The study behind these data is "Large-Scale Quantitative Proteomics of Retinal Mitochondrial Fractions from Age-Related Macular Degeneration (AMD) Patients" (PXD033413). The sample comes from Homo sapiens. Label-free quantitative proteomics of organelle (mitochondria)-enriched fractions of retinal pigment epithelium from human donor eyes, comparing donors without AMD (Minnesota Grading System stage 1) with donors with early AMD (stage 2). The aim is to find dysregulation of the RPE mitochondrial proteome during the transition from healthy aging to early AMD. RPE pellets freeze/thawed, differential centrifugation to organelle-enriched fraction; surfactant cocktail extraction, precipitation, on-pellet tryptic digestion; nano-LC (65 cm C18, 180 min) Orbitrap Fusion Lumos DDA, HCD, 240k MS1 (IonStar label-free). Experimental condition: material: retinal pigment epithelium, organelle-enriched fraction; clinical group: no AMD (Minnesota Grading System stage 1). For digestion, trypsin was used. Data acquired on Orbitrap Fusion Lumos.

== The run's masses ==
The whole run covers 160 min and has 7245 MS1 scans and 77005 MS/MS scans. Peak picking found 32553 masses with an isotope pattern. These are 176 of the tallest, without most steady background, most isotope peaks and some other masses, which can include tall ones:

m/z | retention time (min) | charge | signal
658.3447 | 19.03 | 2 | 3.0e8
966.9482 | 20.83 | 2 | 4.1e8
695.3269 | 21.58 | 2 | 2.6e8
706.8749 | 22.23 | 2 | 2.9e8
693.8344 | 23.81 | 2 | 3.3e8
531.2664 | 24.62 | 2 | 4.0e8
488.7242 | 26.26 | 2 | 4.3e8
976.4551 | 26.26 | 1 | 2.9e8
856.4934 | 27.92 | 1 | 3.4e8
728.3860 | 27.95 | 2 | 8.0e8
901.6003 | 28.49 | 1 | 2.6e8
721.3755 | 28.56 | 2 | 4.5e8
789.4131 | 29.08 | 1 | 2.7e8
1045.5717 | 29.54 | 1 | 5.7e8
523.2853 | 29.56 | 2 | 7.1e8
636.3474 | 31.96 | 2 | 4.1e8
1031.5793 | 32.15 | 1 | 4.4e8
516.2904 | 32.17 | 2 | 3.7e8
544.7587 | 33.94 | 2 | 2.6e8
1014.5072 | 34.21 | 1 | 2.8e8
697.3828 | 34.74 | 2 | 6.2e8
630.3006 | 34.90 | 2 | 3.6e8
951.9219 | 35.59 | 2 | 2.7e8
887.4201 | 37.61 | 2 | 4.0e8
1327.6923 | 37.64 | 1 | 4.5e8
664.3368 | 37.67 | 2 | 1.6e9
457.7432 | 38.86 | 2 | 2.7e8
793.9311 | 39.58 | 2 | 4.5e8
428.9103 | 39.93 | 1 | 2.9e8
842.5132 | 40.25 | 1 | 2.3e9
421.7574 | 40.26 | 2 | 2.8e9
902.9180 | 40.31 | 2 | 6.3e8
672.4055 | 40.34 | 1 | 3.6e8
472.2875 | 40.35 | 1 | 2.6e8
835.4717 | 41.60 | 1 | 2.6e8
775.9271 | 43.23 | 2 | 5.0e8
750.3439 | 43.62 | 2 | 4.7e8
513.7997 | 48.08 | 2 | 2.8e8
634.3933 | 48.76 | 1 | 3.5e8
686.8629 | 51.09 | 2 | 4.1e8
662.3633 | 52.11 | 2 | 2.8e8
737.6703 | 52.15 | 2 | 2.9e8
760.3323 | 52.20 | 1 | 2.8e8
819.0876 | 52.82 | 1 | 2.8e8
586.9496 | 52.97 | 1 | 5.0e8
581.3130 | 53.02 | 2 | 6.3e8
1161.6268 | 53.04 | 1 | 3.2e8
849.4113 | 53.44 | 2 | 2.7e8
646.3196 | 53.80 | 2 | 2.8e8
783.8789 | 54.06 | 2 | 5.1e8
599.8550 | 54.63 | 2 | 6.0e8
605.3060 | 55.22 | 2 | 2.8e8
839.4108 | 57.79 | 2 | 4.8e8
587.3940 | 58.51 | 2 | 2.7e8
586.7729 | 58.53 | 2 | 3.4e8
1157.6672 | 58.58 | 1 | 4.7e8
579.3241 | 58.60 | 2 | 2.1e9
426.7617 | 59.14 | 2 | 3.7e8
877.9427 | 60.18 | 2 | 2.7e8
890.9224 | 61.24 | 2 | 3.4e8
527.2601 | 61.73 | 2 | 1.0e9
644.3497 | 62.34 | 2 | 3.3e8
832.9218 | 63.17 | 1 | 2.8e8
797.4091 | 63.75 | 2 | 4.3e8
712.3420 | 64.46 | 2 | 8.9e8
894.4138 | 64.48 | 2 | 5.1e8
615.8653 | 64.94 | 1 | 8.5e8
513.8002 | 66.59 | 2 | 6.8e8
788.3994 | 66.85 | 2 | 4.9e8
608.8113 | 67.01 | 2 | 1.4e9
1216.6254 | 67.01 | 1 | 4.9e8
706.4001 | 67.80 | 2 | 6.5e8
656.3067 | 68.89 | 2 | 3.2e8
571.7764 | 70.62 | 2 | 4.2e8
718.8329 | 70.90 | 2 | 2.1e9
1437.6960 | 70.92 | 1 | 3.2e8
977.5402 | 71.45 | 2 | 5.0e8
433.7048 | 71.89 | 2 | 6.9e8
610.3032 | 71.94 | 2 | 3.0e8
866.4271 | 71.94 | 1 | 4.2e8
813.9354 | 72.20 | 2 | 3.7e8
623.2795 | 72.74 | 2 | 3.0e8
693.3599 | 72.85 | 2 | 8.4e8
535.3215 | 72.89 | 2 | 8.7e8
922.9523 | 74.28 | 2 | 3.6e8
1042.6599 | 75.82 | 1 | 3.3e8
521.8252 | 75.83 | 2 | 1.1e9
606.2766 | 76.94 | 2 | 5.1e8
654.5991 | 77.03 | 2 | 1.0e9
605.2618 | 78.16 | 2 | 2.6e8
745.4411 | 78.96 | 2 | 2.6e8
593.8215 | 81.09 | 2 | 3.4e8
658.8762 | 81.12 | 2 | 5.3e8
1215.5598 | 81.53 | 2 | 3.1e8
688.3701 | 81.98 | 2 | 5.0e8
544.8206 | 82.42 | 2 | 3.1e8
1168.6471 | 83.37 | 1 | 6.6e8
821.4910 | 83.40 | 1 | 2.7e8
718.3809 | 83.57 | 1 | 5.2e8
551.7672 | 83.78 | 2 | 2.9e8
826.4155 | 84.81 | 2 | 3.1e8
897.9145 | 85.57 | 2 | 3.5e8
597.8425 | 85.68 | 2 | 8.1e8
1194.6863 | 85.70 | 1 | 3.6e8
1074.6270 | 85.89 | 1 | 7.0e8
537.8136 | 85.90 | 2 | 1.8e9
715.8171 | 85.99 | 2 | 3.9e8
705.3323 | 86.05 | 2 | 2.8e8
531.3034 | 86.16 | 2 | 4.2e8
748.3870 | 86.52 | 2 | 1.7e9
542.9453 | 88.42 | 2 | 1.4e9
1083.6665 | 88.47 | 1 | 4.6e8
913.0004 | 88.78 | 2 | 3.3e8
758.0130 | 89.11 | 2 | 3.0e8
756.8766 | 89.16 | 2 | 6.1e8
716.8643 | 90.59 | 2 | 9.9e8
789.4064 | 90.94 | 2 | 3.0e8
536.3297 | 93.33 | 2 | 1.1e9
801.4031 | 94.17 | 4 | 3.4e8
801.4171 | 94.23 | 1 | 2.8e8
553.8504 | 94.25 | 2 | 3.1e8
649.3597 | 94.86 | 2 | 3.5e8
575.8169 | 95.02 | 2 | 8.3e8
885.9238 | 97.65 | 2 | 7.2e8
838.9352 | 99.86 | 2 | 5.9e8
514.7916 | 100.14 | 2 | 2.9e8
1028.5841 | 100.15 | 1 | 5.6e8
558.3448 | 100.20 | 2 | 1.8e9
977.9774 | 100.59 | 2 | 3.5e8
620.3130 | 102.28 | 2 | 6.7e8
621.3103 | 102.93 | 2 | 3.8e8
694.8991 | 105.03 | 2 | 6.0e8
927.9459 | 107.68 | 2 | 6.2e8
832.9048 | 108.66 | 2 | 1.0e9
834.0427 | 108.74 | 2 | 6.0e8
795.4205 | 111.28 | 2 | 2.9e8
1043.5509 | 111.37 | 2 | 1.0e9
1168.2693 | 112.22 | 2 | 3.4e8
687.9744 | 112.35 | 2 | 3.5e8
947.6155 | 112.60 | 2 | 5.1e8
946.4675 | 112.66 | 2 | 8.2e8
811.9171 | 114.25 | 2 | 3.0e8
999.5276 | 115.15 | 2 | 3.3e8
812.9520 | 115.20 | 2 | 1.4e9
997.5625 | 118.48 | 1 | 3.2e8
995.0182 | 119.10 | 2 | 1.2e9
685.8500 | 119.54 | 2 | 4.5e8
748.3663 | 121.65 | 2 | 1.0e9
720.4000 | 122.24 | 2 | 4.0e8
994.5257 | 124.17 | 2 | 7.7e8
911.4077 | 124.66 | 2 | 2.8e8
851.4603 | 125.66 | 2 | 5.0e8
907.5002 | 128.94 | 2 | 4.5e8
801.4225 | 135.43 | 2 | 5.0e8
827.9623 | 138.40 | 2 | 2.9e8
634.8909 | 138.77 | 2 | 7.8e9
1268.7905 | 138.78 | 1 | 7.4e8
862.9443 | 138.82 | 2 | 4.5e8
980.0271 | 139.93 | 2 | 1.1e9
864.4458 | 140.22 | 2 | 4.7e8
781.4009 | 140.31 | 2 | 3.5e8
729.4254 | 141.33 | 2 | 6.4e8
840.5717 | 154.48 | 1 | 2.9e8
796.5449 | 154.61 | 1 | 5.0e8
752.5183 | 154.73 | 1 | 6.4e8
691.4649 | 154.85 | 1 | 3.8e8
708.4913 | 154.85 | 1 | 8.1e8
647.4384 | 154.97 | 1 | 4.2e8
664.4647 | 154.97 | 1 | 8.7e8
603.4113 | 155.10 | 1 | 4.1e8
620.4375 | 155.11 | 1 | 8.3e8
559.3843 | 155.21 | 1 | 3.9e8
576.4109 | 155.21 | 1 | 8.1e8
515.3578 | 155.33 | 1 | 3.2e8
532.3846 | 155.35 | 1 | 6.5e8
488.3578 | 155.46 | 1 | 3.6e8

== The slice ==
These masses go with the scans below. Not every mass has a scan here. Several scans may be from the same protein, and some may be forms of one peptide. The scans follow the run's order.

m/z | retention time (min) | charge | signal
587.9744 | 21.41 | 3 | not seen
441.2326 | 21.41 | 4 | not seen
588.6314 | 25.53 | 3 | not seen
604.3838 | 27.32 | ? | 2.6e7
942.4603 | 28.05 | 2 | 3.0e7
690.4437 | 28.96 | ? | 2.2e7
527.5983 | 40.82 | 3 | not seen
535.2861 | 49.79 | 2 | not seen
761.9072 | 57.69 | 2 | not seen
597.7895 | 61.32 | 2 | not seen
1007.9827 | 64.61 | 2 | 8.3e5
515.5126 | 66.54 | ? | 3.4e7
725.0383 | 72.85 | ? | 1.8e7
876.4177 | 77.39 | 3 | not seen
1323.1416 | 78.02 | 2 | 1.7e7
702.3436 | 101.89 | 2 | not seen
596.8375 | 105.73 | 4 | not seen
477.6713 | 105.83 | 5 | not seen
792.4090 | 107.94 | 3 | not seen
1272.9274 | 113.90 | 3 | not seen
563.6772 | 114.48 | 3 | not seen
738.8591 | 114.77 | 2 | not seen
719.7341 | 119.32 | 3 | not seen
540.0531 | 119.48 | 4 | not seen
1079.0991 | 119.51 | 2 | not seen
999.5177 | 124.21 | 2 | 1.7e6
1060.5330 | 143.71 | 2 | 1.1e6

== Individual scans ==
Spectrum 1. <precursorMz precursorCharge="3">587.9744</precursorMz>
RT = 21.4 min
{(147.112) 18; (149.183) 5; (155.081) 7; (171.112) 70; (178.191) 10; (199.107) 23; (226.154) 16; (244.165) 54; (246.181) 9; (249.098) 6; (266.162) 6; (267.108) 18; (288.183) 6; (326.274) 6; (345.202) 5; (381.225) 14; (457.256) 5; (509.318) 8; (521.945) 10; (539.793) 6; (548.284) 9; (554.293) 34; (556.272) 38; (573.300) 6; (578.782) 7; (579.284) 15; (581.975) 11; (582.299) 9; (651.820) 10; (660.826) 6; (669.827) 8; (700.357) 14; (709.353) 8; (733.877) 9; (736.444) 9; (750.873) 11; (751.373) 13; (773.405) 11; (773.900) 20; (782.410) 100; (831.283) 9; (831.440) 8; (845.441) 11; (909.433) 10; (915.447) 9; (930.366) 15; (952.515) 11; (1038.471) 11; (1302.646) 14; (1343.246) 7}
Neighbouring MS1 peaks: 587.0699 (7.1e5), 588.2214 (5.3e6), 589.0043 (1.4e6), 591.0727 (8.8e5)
Likeliest peptide: TPPKEEQSENLKHPK
Match probability: 0.99
Labelled peaks: y1+ = 147.112, y2+ = 244.165, y3+ = 381.225, y4+ = 509.318, y6+ = 736.444, y8+ = 952.515, y11++ = 669.827, y12++ = 733.877, y13++ = 782.410, y13+++ = 521.945, y14+++ = 554.293, b2+ = 199.107, y2-H2O+ = 226.154, y11-H2O++ = 660.826, y13-H2O++ = 773.405, y13-NH3++ = 773.900, b13-H2O++ = 750.873, b13-NH3++ = 751.373, a2+ = 171.112, precursor-H2O+++ = 581.975, precursor-NH3+++ = 582.299, internal-KH = 266.162, internal-PPKEEQ = 709.353

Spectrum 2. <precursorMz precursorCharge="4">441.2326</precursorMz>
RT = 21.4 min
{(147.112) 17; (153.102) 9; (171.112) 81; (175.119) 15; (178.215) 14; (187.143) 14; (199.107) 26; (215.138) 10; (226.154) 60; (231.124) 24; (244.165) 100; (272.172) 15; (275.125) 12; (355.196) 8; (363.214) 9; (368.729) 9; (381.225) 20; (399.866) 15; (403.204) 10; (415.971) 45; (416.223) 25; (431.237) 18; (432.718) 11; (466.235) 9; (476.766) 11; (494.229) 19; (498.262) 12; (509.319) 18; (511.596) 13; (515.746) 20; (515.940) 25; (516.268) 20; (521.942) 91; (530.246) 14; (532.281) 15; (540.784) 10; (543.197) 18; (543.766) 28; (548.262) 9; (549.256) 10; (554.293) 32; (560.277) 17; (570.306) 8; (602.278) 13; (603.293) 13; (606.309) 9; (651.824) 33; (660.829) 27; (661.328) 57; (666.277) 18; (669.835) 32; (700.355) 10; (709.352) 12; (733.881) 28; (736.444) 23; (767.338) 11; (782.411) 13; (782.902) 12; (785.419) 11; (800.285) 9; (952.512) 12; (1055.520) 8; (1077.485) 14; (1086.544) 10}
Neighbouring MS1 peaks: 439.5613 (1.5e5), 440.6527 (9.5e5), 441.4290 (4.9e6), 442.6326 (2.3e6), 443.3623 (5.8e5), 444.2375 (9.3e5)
Same neutral mass as scan 1, in a different charge state and at about the same time. The peaks in common include that scan's y4+, y6+, y8+, y11++, y12++, y13++, y13+++ and y14+++.
Likeliest peptide: TPPKEEQSENLKHPK
Match probability: 0.99
Labelled peaks: y1+ = 147.112, y2+ = 244.165, y3+ = 381.225, y4+ = 509.319, y6+ = 736.444, y6++ = 368.729, y8+ = 952.512, y8++ = 476.766, y11++ = 669.835, y12++ = 733.881, y13++ = 782.411, y13+++ = 521.942, y14+++ = 554.293, y14++++ = 415.971, b2+ = 199.107, y2-H2O+ = 226.154, y3-H2O+ = 363.214, y9-NH3++ = 532.281, y11-H2O++ = 660.829, y11-NH3++ = 661.328, a2+ = 171.112, internal-PKE = 355.196, internal-PPKEEQ = 709.352, y14++++ isotope = 416.223

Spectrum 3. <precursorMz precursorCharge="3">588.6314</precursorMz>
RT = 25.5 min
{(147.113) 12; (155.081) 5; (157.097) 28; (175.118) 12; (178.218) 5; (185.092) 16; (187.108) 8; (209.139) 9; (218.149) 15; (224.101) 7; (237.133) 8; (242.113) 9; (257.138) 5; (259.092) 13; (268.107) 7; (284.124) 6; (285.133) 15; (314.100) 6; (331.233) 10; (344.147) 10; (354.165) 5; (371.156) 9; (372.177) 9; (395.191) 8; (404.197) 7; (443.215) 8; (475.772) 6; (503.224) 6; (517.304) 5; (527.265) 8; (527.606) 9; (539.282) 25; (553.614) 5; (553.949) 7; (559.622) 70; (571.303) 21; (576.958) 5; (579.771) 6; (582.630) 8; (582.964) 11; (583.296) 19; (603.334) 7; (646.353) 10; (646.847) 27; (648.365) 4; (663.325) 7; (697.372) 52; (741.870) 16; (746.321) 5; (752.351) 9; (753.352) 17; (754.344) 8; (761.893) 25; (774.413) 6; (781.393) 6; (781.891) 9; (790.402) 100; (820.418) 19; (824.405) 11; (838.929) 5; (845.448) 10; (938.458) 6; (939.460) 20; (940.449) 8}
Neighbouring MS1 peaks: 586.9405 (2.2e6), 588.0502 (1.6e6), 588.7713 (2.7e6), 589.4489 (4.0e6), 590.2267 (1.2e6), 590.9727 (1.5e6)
Likeliest peptide: SPGETSKPRPFAGGGYR
Match probability: 0.99
Labelled peaks: y1+ = 175.118, y8+ = 824.405, y10++ = 539.282, y11++ = 603.334, y12++ = 646.847, y13++ = 697.372, y14++ = 761.893, y15++ = 790.402, y16++ = 838.929, y16+++ = 559.622, b2+ = 185.092, b3+ = 242.113, b4+ = 371.156, y8-NH3++ = 404.197, y15-H2O++ = 781.393, y15-NH3++ = 781.891, b3-H2O+ = 224.101, a2+ = 157.097, precursor-H2O+++ = 582.630, internal-PG = 155.081, internal-PGE = 284.124, precursor-H2O+++ isotope = 582.964, precursor-H2O+++ 2nd isotope = 583.296

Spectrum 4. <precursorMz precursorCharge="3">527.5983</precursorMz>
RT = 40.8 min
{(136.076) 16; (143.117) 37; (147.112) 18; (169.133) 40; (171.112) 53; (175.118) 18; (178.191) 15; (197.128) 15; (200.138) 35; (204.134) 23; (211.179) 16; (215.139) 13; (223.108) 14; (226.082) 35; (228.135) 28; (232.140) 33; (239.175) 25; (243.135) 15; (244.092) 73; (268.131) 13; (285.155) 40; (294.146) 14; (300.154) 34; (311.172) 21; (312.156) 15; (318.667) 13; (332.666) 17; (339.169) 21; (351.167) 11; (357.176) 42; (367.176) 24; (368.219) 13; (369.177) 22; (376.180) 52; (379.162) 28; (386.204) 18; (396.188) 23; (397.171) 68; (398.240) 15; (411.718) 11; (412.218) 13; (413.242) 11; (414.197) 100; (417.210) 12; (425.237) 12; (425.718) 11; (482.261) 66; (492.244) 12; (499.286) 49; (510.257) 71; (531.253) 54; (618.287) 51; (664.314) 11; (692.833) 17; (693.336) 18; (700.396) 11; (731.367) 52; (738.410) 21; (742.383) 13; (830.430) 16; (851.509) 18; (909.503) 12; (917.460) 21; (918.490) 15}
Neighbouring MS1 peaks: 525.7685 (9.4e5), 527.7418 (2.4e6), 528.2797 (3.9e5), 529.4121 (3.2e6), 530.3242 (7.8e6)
Likeliest peptide: PVC(cam)GLHSVISPSDGR
Match probability: 0.90
Labelled peaks: y1+ = 175.118, y2+ = 232.140, y5+ = 531.253, y6+ = 618.287, y7+ = 731.367, y8+ = 830.430, y9+ = 917.460, y13++ = 692.833, b2+ = 197.128, b6+ = 664.314, b6++ = 332.666, b7++ = 376.180, b8++ = 425.718, b9++ = 482.261, y7-H2O++ = 357.176, b7-H2O++ = 367.176, a2+ = 169.133, y13++ isotope = 693.336

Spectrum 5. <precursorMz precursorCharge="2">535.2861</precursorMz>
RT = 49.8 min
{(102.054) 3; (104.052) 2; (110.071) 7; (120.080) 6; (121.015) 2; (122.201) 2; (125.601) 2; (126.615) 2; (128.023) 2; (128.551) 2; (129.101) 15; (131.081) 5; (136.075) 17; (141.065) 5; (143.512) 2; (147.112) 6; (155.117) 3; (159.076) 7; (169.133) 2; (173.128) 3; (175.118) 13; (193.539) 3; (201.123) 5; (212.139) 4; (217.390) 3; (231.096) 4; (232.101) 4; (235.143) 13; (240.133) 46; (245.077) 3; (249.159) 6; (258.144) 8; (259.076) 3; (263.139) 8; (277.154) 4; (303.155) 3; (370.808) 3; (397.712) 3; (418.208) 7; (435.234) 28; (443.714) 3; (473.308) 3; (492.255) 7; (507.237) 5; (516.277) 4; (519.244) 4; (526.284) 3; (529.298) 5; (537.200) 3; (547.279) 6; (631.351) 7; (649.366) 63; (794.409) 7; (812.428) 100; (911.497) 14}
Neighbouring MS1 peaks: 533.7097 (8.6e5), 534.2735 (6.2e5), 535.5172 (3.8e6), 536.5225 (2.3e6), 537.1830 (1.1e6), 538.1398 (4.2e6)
Likeliest peptide: GTVYLTPYR
Match probability: 0.99
Labelled peaks: y1+ = 175.118, y3+ = 435.234, y5+ = 649.366, y6+ = 812.428, y7+ = 911.497, b2+ = 159.076, b3+ = 258.144, y3-NH3+ = 418.208, y5-H2O+ = 631.351, y6-H2O++ = 397.712, b2-H2O+ = 141.065, b3-H2O+ = 240.133, b5-H2O+ = 516.277, a2+ = 131.081, precursor-H2O++ = 526.284, internal-TV-CO = 173.128, internal-TV = 201.123, internal-VY-CO = 235.143, internal-YL-CO = 249.159, internal-VY = 263.139, internal-YL = 277.154, Imm-Y = 136.075

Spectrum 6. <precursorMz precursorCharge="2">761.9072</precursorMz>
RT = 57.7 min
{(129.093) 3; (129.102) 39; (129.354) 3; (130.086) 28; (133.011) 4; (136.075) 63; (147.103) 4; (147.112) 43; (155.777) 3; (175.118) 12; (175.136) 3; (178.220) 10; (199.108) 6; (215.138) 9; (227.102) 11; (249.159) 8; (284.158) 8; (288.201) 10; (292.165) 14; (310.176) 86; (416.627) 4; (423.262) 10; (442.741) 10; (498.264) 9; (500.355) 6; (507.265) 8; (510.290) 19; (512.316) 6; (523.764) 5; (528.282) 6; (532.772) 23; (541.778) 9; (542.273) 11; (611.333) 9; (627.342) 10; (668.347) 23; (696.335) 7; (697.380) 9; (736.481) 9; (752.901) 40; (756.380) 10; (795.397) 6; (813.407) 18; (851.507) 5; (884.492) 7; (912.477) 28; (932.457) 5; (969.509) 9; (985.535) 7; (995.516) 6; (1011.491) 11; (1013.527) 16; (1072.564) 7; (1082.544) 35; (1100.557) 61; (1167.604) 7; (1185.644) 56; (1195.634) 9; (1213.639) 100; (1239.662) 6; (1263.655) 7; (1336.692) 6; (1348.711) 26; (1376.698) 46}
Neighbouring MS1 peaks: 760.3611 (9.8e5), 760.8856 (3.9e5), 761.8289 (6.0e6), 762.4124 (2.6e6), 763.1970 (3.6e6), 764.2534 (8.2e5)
Likeliest peptide: ELIRDEGVTSLYK
Match probability: 0.99
Labelled peaks: y1+ = 147.112, y2+ = 310.176, y3+ = 423.262, y4+ = 510.290, y5+ = 611.333, y9+ = 1011.491, y10+ = 1167.604, y12++ = 697.380, b4+ = 512.316, b5+ = 627.342, b6+ = 756.380, b7+ = 813.407, b8+ = 912.477, b9+ = 1013.527, b9++ = 507.265, b10+ = 1100.557, b11+ = 1213.639, b12+ = 1376.698, y1-H2O+ = 129.102, y1-NH3+ = 130.086, y2-H2O+ = 292.165, y11-NH3+ = 1263.655, b7-H2O+ = 795.397, b9-H2O+ = 995.516, b9-H2O++ = 498.264, b10-H2O+ = 1082.544, b10-H2O++ = 541.778, b10-NH3++ = 542.273, b11-H2O+ = 1195.634, a2+ = 215.138, a10+ = 1072.564, a11+ = 1185.644, a12+ = 1348.711, precursor-H2O++ = 752.901, Imm-Y = 136.075

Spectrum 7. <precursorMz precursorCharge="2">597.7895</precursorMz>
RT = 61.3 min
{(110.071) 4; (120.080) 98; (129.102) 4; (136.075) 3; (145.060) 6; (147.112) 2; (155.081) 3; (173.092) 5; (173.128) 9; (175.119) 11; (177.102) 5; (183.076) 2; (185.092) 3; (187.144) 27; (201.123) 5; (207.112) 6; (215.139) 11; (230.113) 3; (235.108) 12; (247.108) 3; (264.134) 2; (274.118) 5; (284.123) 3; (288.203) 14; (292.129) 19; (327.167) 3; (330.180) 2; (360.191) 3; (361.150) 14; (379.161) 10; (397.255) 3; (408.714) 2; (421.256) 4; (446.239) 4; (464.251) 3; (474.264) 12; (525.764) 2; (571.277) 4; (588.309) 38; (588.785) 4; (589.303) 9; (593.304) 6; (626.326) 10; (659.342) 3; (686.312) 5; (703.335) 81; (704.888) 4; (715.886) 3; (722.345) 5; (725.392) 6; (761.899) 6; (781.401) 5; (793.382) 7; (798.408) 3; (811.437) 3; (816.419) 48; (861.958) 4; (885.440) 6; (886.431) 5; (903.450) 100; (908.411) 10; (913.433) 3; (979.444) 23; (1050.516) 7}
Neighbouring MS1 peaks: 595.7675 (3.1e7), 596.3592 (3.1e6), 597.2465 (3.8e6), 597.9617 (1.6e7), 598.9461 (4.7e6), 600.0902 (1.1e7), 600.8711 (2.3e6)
Likeliest peptide: SGFSLDNGELR
Match probability: 0.99
Labelled peaks: y1+ = 175.119, y2+ = 288.203, y4+ = 474.264, y5+ = 588.309, y6+ = 703.335, y7+ = 816.419, y7++ = 408.714, y8+ = 903.450, y9+ = 1050.516, y9++ = 525.764, b2+ = 145.060, b3+ = 292.129, b4+ = 379.161, y5-NH3+ = 571.277, y6-NH3+ = 686.312, y7-H2O+ = 798.408, y8-H2O+ = 885.440, y8-NH3+ = 886.431, b3-H2O+ = 274.118, b4-H2O+ = 361.150, a3+ = 264.134, precursor-H2O++ = 588.785, internal-SL-CO = 173.128, internal-SL = 201.123, internal-FS-CO = 207.112, internal-FS = 235.108, Imm-F = 120.080
Looks chimeric with: TLADAEGDVFR (2+), giving b2+ = 215.139, y3+ = 421.256, y5+ = 593.304, y6+ = 722.345, y7+ = 793.382, y8+ = 908.411, y9+ = 979.444

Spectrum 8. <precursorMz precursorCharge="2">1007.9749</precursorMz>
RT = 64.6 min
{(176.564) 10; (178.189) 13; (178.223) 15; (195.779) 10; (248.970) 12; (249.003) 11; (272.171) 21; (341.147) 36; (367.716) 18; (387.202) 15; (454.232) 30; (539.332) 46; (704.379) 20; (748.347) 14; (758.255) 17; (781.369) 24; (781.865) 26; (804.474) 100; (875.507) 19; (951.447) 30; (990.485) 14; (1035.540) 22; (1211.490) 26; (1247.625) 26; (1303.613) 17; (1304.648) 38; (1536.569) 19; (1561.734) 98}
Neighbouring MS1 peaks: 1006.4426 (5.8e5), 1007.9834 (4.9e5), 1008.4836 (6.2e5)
Likeliest peptide: LPQDPC(cam)GPDC(cam)APPAPGLPR
Match probability: 0.99
Labelled peaks: y2+ = 272.171, y5+ = 539.332, y8+ = 804.474, y9+ = 875.507, y10+ = 1035.540, y12+ = 1247.625, y13+ = 1304.648, y15+ = 1561.734, y15++ = 781.369, y18++ = 951.447, b4+ = 454.232, b11+ = 1211.490, internal-PQD = 341.147, y15++ isotope = 781.865

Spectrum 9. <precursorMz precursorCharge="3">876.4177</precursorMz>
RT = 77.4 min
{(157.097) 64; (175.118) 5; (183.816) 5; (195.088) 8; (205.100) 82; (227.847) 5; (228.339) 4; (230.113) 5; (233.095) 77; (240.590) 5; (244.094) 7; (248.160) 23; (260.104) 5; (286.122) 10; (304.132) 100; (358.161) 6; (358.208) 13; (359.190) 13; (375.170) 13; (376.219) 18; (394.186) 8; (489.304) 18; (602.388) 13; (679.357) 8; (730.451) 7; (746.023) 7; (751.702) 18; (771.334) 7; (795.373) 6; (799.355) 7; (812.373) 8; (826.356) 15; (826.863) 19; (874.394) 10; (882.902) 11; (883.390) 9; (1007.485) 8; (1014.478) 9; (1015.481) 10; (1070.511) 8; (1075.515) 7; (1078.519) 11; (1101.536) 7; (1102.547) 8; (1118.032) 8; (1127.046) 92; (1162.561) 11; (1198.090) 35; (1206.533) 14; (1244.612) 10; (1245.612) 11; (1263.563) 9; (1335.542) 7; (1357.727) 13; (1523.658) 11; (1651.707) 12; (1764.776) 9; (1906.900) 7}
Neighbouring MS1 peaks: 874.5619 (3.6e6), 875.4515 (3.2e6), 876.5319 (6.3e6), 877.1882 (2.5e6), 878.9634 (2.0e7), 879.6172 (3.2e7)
Likeliest peptide: TMAAPQDSLRPGEED(-h2o)EGMQLLQTK
Match probability: 0.20
Other possibilities: TMAAPQD(-h2o)SLRPGEEDEGMQLLQTK, probability 0.10
Localization is not certain.
Labelled peaks for the first candidate: y2+ = 248.160, y3+ = 376.219, y4+ = 489.304, y5+ = 602.388, y6+ = 730.451, y19++ = 1078.519, y20++ = 1127.046, y21++ = 1162.561, y22++ = 1198.090, b2+ = 233.095, b3+ = 304.132, b4+ = 375.170, y3-H2O+ = 358.208, y3-NH3+ = 359.190, y20-H2O++ = 1118.032, b3-H2O+ = 286.122, a2+ = 205.100, internal-QT = 230.113, internal-QD = 244.094

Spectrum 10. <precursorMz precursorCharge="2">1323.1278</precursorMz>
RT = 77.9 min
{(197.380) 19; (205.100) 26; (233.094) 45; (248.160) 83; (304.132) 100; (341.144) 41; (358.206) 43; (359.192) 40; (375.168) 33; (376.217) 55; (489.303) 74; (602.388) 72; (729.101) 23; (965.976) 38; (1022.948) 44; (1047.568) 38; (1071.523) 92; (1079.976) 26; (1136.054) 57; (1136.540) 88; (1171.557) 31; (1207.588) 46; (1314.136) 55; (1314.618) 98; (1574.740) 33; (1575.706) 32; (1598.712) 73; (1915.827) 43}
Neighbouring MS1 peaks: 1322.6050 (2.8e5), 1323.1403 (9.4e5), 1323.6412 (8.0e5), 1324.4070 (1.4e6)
Likeliest peptide: TMAAPQDSLRPGEEDEGMQLLQTK
Match probability: 0.90
Labelled peaks: y2+ = 248.160, y3+ = 376.217, y4+ = 489.303, y5+ = 602.388, y9+ = 1047.568, y14+ = 1574.740, y17++ = 965.976, y20++ = 1136.054, y21++ = 1171.557, b2+ = 233.094, b3+ = 304.132, b4+ = 375.168, b10+ = 1071.523, b15+ = 1598.712, b18+ = 1915.827, y3-H2O+ = 358.206, y3-NH3+ = 359.192, b12-H2O+ = 1207.588, a2+ = 205.100, precursor-H2O++ = 1314.136, precursor-NH3++ = 1314.618, internal-PQD = 341.144

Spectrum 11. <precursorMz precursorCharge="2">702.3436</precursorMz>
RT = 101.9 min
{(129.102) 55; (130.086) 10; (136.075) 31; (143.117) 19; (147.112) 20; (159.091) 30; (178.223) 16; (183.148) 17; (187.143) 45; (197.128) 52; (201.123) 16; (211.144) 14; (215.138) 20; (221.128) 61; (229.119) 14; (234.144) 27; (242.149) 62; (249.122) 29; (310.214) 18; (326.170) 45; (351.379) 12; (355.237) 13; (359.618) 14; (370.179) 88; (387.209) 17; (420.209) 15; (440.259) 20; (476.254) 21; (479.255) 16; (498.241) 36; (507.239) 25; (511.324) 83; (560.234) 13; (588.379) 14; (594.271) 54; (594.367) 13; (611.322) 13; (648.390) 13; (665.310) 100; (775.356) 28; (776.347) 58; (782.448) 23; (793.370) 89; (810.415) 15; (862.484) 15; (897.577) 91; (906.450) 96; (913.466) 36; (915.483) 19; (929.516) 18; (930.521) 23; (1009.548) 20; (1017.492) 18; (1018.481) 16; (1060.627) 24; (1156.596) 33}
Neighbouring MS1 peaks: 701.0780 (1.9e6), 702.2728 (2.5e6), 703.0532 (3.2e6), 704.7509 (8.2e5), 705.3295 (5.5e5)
Likeliest peptide: C(cam)LLQ(-nh3)IQASSGESK
Match probability: 0.70
Labelled peaks: y1+ = 147.112, y2+ = 234.144, y4+ = 420.209, y5+ = 507.239, y6+ = 594.271, y7+ = 665.310, y8+ = 793.370, y9+ = 906.450, y10+ = 1017.492, b3+ = 387.209, b4+ = 498.241, b5+ = 611.322, b7+ = 810.415, y1-H2O+ = 129.102, y1-NH3+ = 130.086, y8-H2O+ = 775.356, y8-NH3+ = 776.347

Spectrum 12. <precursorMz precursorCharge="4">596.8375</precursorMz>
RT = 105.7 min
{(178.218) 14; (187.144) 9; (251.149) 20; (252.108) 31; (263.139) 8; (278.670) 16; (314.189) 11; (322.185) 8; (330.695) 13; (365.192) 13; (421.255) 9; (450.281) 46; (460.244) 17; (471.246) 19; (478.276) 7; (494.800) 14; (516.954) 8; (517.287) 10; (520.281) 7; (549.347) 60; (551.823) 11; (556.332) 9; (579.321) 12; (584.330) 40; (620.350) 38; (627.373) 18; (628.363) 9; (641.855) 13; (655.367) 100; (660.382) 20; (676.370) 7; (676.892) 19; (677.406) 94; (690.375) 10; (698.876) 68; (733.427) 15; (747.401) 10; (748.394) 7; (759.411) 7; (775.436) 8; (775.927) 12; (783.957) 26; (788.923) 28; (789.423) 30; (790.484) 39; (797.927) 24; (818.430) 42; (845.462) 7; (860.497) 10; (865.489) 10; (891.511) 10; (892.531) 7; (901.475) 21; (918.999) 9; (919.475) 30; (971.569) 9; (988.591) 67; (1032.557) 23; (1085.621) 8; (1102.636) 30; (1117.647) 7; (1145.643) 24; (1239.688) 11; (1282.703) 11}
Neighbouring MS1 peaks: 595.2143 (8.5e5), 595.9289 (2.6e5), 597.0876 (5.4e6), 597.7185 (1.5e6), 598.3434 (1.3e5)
Likeliest peptide: ARWGLAYTLLHNPTLQVFRK
Match probability: 0.99
Labelled peaks: y3+ = 450.281, y4+ = 549.347, y5+ = 677.406, y8+ = 988.591, y8++ = 494.800, y9+ = 1102.636, y9++ = 551.823, y10+ = 1239.688, y10++ = 620.350, y11++ = 676.892, y12++ = 733.427, y13++ = 783.957, y14++ = 865.489, b4+ = 471.246, b5+ = 584.330, b6+ = 655.367, b7+ = 818.430, b8+ = 919.475, b8++ = 460.244, b9+ = 1032.557, b10+ = 1145.643, b11+ = 1282.703, b11++ = 641.855, b12++ = 698.876, b13++ = 747.401, b14++ = 797.927, y5-NH3+ = 660.382, y5-NH3++ = 330.695, y8-NH3+ = 971.569, b14-H2O++ = 788.923, b15-H2O++ = 845.462, a5+ = 556.332, a6+ = 627.373, a10+ = 1117.647, internal-LH = 251.149, internal-HN = 252.108, internal-LHN = 365.192, internal-LLHN = 478.276, b14-H2O++ isotope = 789.423

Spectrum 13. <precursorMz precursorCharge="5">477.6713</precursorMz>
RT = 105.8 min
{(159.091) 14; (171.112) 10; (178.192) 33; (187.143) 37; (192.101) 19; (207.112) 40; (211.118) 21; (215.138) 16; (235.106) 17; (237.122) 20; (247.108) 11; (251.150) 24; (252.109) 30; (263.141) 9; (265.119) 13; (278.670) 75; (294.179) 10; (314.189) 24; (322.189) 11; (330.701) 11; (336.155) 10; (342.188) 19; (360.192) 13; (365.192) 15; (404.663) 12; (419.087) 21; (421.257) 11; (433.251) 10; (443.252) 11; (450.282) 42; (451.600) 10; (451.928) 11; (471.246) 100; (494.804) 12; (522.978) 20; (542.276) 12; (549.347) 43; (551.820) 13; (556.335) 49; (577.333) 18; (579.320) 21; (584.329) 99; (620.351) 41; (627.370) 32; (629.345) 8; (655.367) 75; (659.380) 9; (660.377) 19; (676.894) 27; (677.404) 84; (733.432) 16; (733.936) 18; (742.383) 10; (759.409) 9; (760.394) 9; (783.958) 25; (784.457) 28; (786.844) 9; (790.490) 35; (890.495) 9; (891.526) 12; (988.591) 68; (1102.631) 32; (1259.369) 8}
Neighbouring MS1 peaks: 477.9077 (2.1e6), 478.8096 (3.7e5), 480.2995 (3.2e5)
Same neutral mass as scan 12, in a different charge state and at about the same time. Recurring here: scan 12's y8+, y8++, y9+, y9++, y10++, y11++, y12++ and y13++.
Likeliest peptide: ARWGLAYTLLHNPTLQVFRK
Match probability: 0.99
Labelled peaks: y3+ = 450.282, y4+ = 549.347, y5+ = 677.404, y6+ = 790.490, y7+ = 891.526, y8+ = 988.591, y8++ = 494.804, y9+ = 1102.631, y9++ = 551.820, y10++ = 620.351, y11++ = 676.894, y11+++ = 451.600, y12++ = 733.432, y13++ = 783.958, y13+++ = 522.978, y14+++ = 577.333, b4+ = 471.246, b5+ = 584.329, b6+ = 655.367, y3-NH3+ = 433.251, y5-NH3+ = 660.377, y5-NH3++ = 330.701, b2-NH3+ = 211.118, a4+ = 443.252, a5+ = 556.335, a6+ = 627.370, internal-GL = 171.112, internal-TL-CO = 187.143, internal-AY-CO = 207.112, internal-TL = 215.138, internal-AY = 235.106, internal-YT-CO = 237.122, internal-YT-H2O = 247.108, internal-LH = 251.150, internal-HN = 252.109, internal-YT = 265.119, internal-AYT = 336.155, internal-LHN = 365.192, Imm-W = 159.091, y12++ isotope = 733.936, y13++ isotope = 784.457

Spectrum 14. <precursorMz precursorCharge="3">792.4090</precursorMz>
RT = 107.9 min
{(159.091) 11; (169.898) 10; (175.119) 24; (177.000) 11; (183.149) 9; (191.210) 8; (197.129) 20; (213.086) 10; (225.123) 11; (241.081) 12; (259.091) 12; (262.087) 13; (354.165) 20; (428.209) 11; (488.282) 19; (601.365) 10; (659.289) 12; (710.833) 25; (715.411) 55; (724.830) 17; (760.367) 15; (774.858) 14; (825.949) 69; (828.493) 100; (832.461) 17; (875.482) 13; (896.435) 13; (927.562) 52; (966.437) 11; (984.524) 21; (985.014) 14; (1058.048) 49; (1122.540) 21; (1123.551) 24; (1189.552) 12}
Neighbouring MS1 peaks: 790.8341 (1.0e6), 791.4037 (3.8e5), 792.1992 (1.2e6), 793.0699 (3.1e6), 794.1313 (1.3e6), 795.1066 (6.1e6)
Likeliest peptide: (pyro)-QLEETQHDKDQLVLNIEALR
Match probability: 0.90
Labelled peaks: y1+ = 175.119, y4+ = 488.282, y5+ = 601.365, y6+ = 715.411, y7+ = 828.493, y8+ = 927.562, y14++ = 832.461, b2+ = 225.123, b3+ = 354.165, b12++ = 724.830, b11-H2O++ = 659.289, a2+ = 197.129, internal-EE-H2O = 241.081, internal-EE = 259.091

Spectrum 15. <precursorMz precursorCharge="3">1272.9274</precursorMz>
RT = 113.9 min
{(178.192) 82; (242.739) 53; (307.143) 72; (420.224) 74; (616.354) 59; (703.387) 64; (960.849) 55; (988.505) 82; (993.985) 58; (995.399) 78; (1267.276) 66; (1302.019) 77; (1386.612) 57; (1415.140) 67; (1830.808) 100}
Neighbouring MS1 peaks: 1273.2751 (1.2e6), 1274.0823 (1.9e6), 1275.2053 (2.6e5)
Likeliest peptide: C(pyrocam)KESDSPHAVTVYMLEPHSC(cam)QYILGVESPVIC(cam)K
Match probability: 0.35
Labelled peaks: y2+ = 307.143, y3+ = 420.224, y5+ = 616.354, y6+ = 703.387, y9+ = 988.505, y17++ = 993.985, b9+ = 995.399, b16+ = 1830.808, b24++ = 1415.140, precursor-NH3+++ = 1267.276

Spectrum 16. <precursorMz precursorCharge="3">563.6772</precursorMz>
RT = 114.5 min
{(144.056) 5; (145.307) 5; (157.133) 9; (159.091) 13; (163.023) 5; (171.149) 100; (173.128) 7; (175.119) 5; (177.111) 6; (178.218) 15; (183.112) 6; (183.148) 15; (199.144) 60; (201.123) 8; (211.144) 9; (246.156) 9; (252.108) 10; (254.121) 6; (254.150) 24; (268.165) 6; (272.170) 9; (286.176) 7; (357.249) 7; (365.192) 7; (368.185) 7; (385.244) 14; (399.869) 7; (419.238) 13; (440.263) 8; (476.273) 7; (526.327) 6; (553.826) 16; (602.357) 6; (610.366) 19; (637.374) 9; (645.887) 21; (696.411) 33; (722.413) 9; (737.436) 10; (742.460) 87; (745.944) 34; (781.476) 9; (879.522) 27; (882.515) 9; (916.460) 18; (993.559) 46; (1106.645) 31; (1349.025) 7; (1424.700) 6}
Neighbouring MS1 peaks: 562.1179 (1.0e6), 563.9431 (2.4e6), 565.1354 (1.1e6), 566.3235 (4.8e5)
Likeliest peptide: VVVTAIINHPLLFPR
Match probability: 0.99
Labelled peaks: y1+ = 175.119, y2+ = 272.170, y3+ = 419.238, y6+ = 742.460, y7+ = 879.522, y7++ = 440.263, y8+ = 993.559, y9+ = 1106.645, y9++ = 553.826, y10++ = 610.366, y11++ = 645.887, y12++ = 696.411, y13++ = 745.944, b2+ = 199.144, y11-NH3++ = 637.374, y13-NH3++ = 737.436, a2+ = 171.149, internal-VT-CO = 173.128, internal-VT-H2O = 183.112, internal-PL-CO = 183.148, internal-VT = 201.123, internal-PL = 211.144, internal-NH = 252.108, internal-TAI-H2O = 268.165, internal-TAI = 286.176, internal-INH = 365.192, internal-VTAI = 385.244

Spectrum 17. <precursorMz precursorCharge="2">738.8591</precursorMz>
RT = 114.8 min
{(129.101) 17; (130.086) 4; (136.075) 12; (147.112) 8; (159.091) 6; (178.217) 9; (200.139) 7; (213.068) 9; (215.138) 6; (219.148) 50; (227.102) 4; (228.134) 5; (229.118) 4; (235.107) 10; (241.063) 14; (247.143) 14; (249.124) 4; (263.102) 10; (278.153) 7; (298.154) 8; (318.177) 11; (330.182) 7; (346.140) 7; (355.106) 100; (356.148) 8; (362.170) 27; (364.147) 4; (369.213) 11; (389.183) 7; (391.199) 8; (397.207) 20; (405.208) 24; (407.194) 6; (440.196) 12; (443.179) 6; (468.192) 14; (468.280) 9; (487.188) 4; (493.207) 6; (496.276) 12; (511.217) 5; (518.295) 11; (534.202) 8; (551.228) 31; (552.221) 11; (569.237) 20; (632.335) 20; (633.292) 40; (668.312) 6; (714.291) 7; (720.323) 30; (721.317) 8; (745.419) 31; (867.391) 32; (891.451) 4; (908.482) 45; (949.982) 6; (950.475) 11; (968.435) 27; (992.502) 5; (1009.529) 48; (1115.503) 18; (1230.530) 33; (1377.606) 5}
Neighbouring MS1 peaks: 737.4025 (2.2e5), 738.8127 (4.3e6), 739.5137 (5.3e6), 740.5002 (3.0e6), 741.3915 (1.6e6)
Likeliest peptide: C(pyrocam)PNLTYLNLSGNK
Match probability: 0.75
Labelled peaks: y1+ = 147.112, y3+ = 318.177, y4+ = 405.208, y5+ = 518.295, y6+ = 632.335, y7+ = 745.419, y8+ = 908.482, y9+ = 1009.529, b2+ = 241.063, b3+ = 355.106, b4+ = 468.192, b5+ = 569.237, y1-H2O+ = 129.101, y1-NH3+ = 130.086, y8-NH3+ = 891.451, y9-NH3+ = 992.502, b5-H2O+ = 551.228, b6-H2O+ = 714.291, a2+ = 213.068, a4+ = 440.196, internal-NL-CO = 200.139, internal-LT = 215.138, internal-NL = 228.134, internal-YLN = 391.199, Imm-Y = 136.075

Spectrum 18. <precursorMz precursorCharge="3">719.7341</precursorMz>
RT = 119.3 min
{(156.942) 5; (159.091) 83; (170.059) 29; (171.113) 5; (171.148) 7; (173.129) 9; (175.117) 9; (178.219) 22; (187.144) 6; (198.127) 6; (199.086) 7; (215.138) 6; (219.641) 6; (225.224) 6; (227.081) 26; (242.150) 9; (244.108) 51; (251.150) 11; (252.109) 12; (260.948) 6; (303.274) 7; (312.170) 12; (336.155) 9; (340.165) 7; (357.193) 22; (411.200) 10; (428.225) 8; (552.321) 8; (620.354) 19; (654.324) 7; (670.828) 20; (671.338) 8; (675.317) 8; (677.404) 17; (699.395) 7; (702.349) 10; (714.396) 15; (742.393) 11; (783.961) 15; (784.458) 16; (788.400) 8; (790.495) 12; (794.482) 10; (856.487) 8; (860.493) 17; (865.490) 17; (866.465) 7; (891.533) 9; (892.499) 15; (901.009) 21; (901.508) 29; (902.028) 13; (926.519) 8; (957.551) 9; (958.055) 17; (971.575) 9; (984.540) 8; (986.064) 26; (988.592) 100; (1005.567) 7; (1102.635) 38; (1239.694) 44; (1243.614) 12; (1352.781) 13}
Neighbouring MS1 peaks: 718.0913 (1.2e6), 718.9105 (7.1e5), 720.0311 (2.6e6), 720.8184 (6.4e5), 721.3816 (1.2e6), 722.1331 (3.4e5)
Against scan 13, this peptide measures about 227.14 Da lighter. The peaks in common include scan 13's y5+, y6+, y7+, y8+, y9+, y10++ and y13++. Shifted by that mass: that scan's b4+ to 244.108 (b2+ here), b5+ to 357.193 (b3+ here), b6+ to 428.225 (b4+ here).
Likeliest peptide: WGLAYTLLHNPTLQVFRK
Match probability: 0.99
Labelled peaks: y5+ = 677.404, y6+ = 790.495, y7+ = 891.533, y8+ = 988.592, y9+ = 1102.635, y10+ = 1239.694, y10++ = 620.354, y11+ = 1352.781, y13++ = 783.961, y14++ = 865.490, y15++ = 901.009, y16++ = 957.551, y17++ = 986.064, b2+ = 244.108, b3+ = 357.193, b4+ = 428.225, y8-NH3+ = 971.575, y14-H2O++ = 856.487, y15-NH3++ = 892.499, internal-GL = 171.113, internal-TL-CO = 187.144, internal-TL = 215.138, internal-LQ = 242.150, internal-LH = 251.150, internal-HN = 252.109, internal-AYT = 336.155, Imm-W = 159.091, y13++ isotope = 784.458, y15++ isotope = 901.508, y16++ isotope = 958.055

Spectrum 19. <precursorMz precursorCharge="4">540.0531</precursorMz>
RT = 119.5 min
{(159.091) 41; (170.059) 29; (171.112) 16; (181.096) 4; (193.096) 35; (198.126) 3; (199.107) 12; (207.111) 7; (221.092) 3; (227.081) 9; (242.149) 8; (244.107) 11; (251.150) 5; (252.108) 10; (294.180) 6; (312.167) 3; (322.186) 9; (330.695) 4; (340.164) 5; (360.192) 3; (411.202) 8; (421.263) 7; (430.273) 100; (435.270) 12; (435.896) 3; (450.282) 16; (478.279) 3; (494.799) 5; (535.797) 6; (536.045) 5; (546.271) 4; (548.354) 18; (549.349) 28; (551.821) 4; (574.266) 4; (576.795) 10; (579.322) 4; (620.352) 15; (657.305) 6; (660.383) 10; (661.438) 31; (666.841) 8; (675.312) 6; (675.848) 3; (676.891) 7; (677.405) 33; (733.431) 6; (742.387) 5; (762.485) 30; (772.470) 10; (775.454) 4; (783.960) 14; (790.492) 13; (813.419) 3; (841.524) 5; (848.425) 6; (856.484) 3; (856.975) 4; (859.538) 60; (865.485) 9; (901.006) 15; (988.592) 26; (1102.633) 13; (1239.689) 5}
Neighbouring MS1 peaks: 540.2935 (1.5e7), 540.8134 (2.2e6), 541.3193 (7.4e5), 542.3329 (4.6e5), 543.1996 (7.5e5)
The same neutral mass as scan 18, at another charge and at about the same time. Shared peaks include that scan's y6+, y8+, y9+, y10+, y10++, y13++, y14++ and y15++.
Likeliest peptide: WGLAYTLLHNPTLQVFRK
Match probability: 0.99
Labelled peaks: y3+ = 450.282, y4+ = 549.349, y5+ = 677.405, y6+ = 790.492, y8+ = 988.592, y8++ = 494.799, y9+ = 1102.633, y9++ = 551.821, y10+ = 1239.689, y10++ = 620.352, y11++ = 676.891, y12++ = 733.431, y13++ = 783.960, y14++ = 865.485, y15++ = 901.006, b2+ = 244.107, y5-NH3+ = 660.383, y5-NH3++ = 330.695, y14-H2O++ = 856.484, y14-NH3++ = 856.975, b10-NH3++ = 576.795, b12-NH3++ = 675.848, precursor-NH3++++ = 535.797, internal-GLA = 242.149, internal-LLHN = 478.279, Imm-W = 159.091, precursor-NH3++++ isotope = 536.045
Looks chimeric with: GYPTLLLFR (2+), giving b2+ = 221.092, y2+ = 322.186, y3+ = 435.270, y4+ = 548.354, y5+ = 661.438, y6+ = 762.485, y7+ = 859.538

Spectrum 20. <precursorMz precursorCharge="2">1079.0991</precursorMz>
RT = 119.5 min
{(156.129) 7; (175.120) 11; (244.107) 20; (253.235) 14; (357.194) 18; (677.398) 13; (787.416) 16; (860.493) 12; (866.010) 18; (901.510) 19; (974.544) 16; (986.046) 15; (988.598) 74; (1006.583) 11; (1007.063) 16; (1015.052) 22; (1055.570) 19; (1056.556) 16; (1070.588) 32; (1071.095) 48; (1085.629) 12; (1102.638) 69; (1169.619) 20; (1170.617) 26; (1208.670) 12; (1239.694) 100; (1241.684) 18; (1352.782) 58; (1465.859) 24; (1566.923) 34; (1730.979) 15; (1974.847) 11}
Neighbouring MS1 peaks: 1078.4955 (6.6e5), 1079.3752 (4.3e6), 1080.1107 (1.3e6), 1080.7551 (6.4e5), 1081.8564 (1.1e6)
Same neutral mass as scan 19, at another charge and at about the same time. Shared peaks include that scan's b2+, y5+, y8+, y9+ and y10+.
Likeliest peptide: WGLAYTLLHNPTLQVFRK
Match probability: 0.99
Labelled peaks: y5+ = 677.398, y8+ = 988.598, y9+ = 1102.638, y10+ = 1239.694, y11+ = 1352.782, y12+ = 1465.859, y13+ = 1566.923, y17++ = 986.046, b2+ = 244.107, b3+ = 357.194, b9+ = 1055.570, b10+ = 1169.619, y9-NH3+ = 1085.629, b7-H2O+ = 787.416, precursor-NH3++ = 1070.588, precursor-NH3++ isotope = 1071.095, b10+ isotope = 1170.617

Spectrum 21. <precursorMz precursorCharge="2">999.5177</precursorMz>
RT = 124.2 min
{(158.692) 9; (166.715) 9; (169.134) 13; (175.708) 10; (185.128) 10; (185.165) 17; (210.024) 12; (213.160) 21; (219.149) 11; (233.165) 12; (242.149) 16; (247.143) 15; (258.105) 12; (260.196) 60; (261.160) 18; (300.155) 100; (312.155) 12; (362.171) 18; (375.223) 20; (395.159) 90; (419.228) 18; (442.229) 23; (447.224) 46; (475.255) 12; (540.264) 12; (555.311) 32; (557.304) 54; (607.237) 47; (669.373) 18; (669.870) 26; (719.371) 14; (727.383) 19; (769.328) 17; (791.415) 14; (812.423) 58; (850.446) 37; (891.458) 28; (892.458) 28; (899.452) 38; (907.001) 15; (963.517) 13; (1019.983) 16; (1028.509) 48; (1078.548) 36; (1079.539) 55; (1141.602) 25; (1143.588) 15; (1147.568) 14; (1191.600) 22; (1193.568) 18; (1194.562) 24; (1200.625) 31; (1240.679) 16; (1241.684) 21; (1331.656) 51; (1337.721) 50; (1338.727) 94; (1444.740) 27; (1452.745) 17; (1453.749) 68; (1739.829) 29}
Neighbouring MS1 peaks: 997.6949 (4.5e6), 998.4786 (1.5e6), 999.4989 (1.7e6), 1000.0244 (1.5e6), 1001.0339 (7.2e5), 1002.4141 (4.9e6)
Likeliest peptide: ADIFVDPVLHTAC(cam)ALDIK
Match probability: 0.99
Labelled peaks: y2+ = 260.196, y3+ = 375.223, y6+ = 719.371, y8+ = 891.458, y9+ = 1028.509, y10+ = 1141.602, y11+ = 1240.679, y12+ = 1337.721, y12++ = 669.373, y13+ = 1452.745, b3+ = 300.155, b4+ = 447.224, b15++ = 812.423, a4+ = 419.228, internal-VDP = 312.155, internal-FVD = 362.171, internal-DIFV = 475.255, y12++ isotope = 669.870, y8+ isotope = 892.458, y11+ isotope = 1241.684

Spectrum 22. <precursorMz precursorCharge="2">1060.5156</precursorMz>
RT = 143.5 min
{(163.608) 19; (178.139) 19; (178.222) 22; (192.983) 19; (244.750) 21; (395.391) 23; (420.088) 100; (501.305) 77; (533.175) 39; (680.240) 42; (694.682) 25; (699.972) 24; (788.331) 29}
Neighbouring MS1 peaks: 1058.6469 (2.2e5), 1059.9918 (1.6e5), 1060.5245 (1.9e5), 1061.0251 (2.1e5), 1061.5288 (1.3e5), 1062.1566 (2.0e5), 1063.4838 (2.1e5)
Likeliest peptide: C(pyrocam)EM(ox)LFEDLLLNEIPEKK
Match probability: 0.40
Labelled peaks: y4+ = 501.305, b3+ = 420.088, b4+ = 533.175, b5+ = 680.240

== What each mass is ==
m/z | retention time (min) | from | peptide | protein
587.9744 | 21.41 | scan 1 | TPPKEEQSENLKHPK | ODR4
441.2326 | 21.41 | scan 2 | TPPKEEQSENLKHPK | ODR4
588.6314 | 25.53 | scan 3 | SPGETSKPRPFAGGGYR | NSFL1C
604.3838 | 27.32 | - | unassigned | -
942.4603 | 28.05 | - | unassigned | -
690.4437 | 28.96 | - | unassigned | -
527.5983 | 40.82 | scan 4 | PVC(cam)GLHSVISPSDGR | PISD
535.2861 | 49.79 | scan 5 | GTVYLTPYR | WBP2
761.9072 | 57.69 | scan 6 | ELIRDEGVTSLYK | SLC25A20
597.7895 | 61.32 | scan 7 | SGFSLDNGELR | NSFL1C
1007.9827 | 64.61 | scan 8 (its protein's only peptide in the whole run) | LPQDPC(cam)GPDC(cam)APPAPGLPR | DRD4 (rests on one peptide)
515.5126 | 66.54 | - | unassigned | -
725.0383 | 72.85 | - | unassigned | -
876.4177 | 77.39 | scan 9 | TMAAPQDSLRPGEED(-h2o)EGMQLLQTK (only a guess) | STRA6, if the peptide is right
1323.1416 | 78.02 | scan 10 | TMAAPQDSLRPGEEDEGMQLLQTK | STRA6
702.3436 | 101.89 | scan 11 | C(cam)LLQ(-nh3)IQASSGESK (uncertain) | SLC25A20, if the peptide is right
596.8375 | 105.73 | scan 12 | ARWGLAYTLLHNPTLQVFRK | STRA6
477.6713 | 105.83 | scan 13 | ARWGLAYTLLHNPTLQVFRK | STRA6
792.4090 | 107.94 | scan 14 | (pyro)-QLEETQHDKDQLVLNIEALR | PPFIA1
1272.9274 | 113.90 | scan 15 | C(pyrocam)KESDSPHAVTVYMLEPHSC(cam)QYILGVESPVIC(cam)K (only a guess) | ERLEC1, if the peptide is right
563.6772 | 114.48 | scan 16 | VVVTAIINHPLLFPR | ITPRIP
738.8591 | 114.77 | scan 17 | C(pyrocam)PNLTYLNLSGNK (uncertain) | ANP32E, if the peptide is right
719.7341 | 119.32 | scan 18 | WGLAYTLLHNPTLQVFRK | STRA6
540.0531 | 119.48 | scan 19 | WGLAYTLLHNPTLQVFRK | STRA6
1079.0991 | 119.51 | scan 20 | WGLAYTLLHNPTLQVFRK | STRA6
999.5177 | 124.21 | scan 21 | ADIFVDPVLHTAC(cam)ALDIK | GLG1
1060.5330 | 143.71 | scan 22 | C(pyrocam)EM(ox)LFEDLLLNEIPEKK (only a guess) | ODR4, if the peptide is right

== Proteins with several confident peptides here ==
- Scans 3 and 7: 2 peptides of NSFL1 cofactor p47 (NSFL1C, Q9UNZ2). These scans cover residues 140-156 and 189-199 of its 370 residues.
- Scans 10, 12, 13, 18, 19 and 20: 3 peptides of Receptor for retinol uptake STRA6 (STRA6, Q9BX79). These scans cover residues 598-621 and 637-656 of its 667 residues. Scan 9 may belong here too.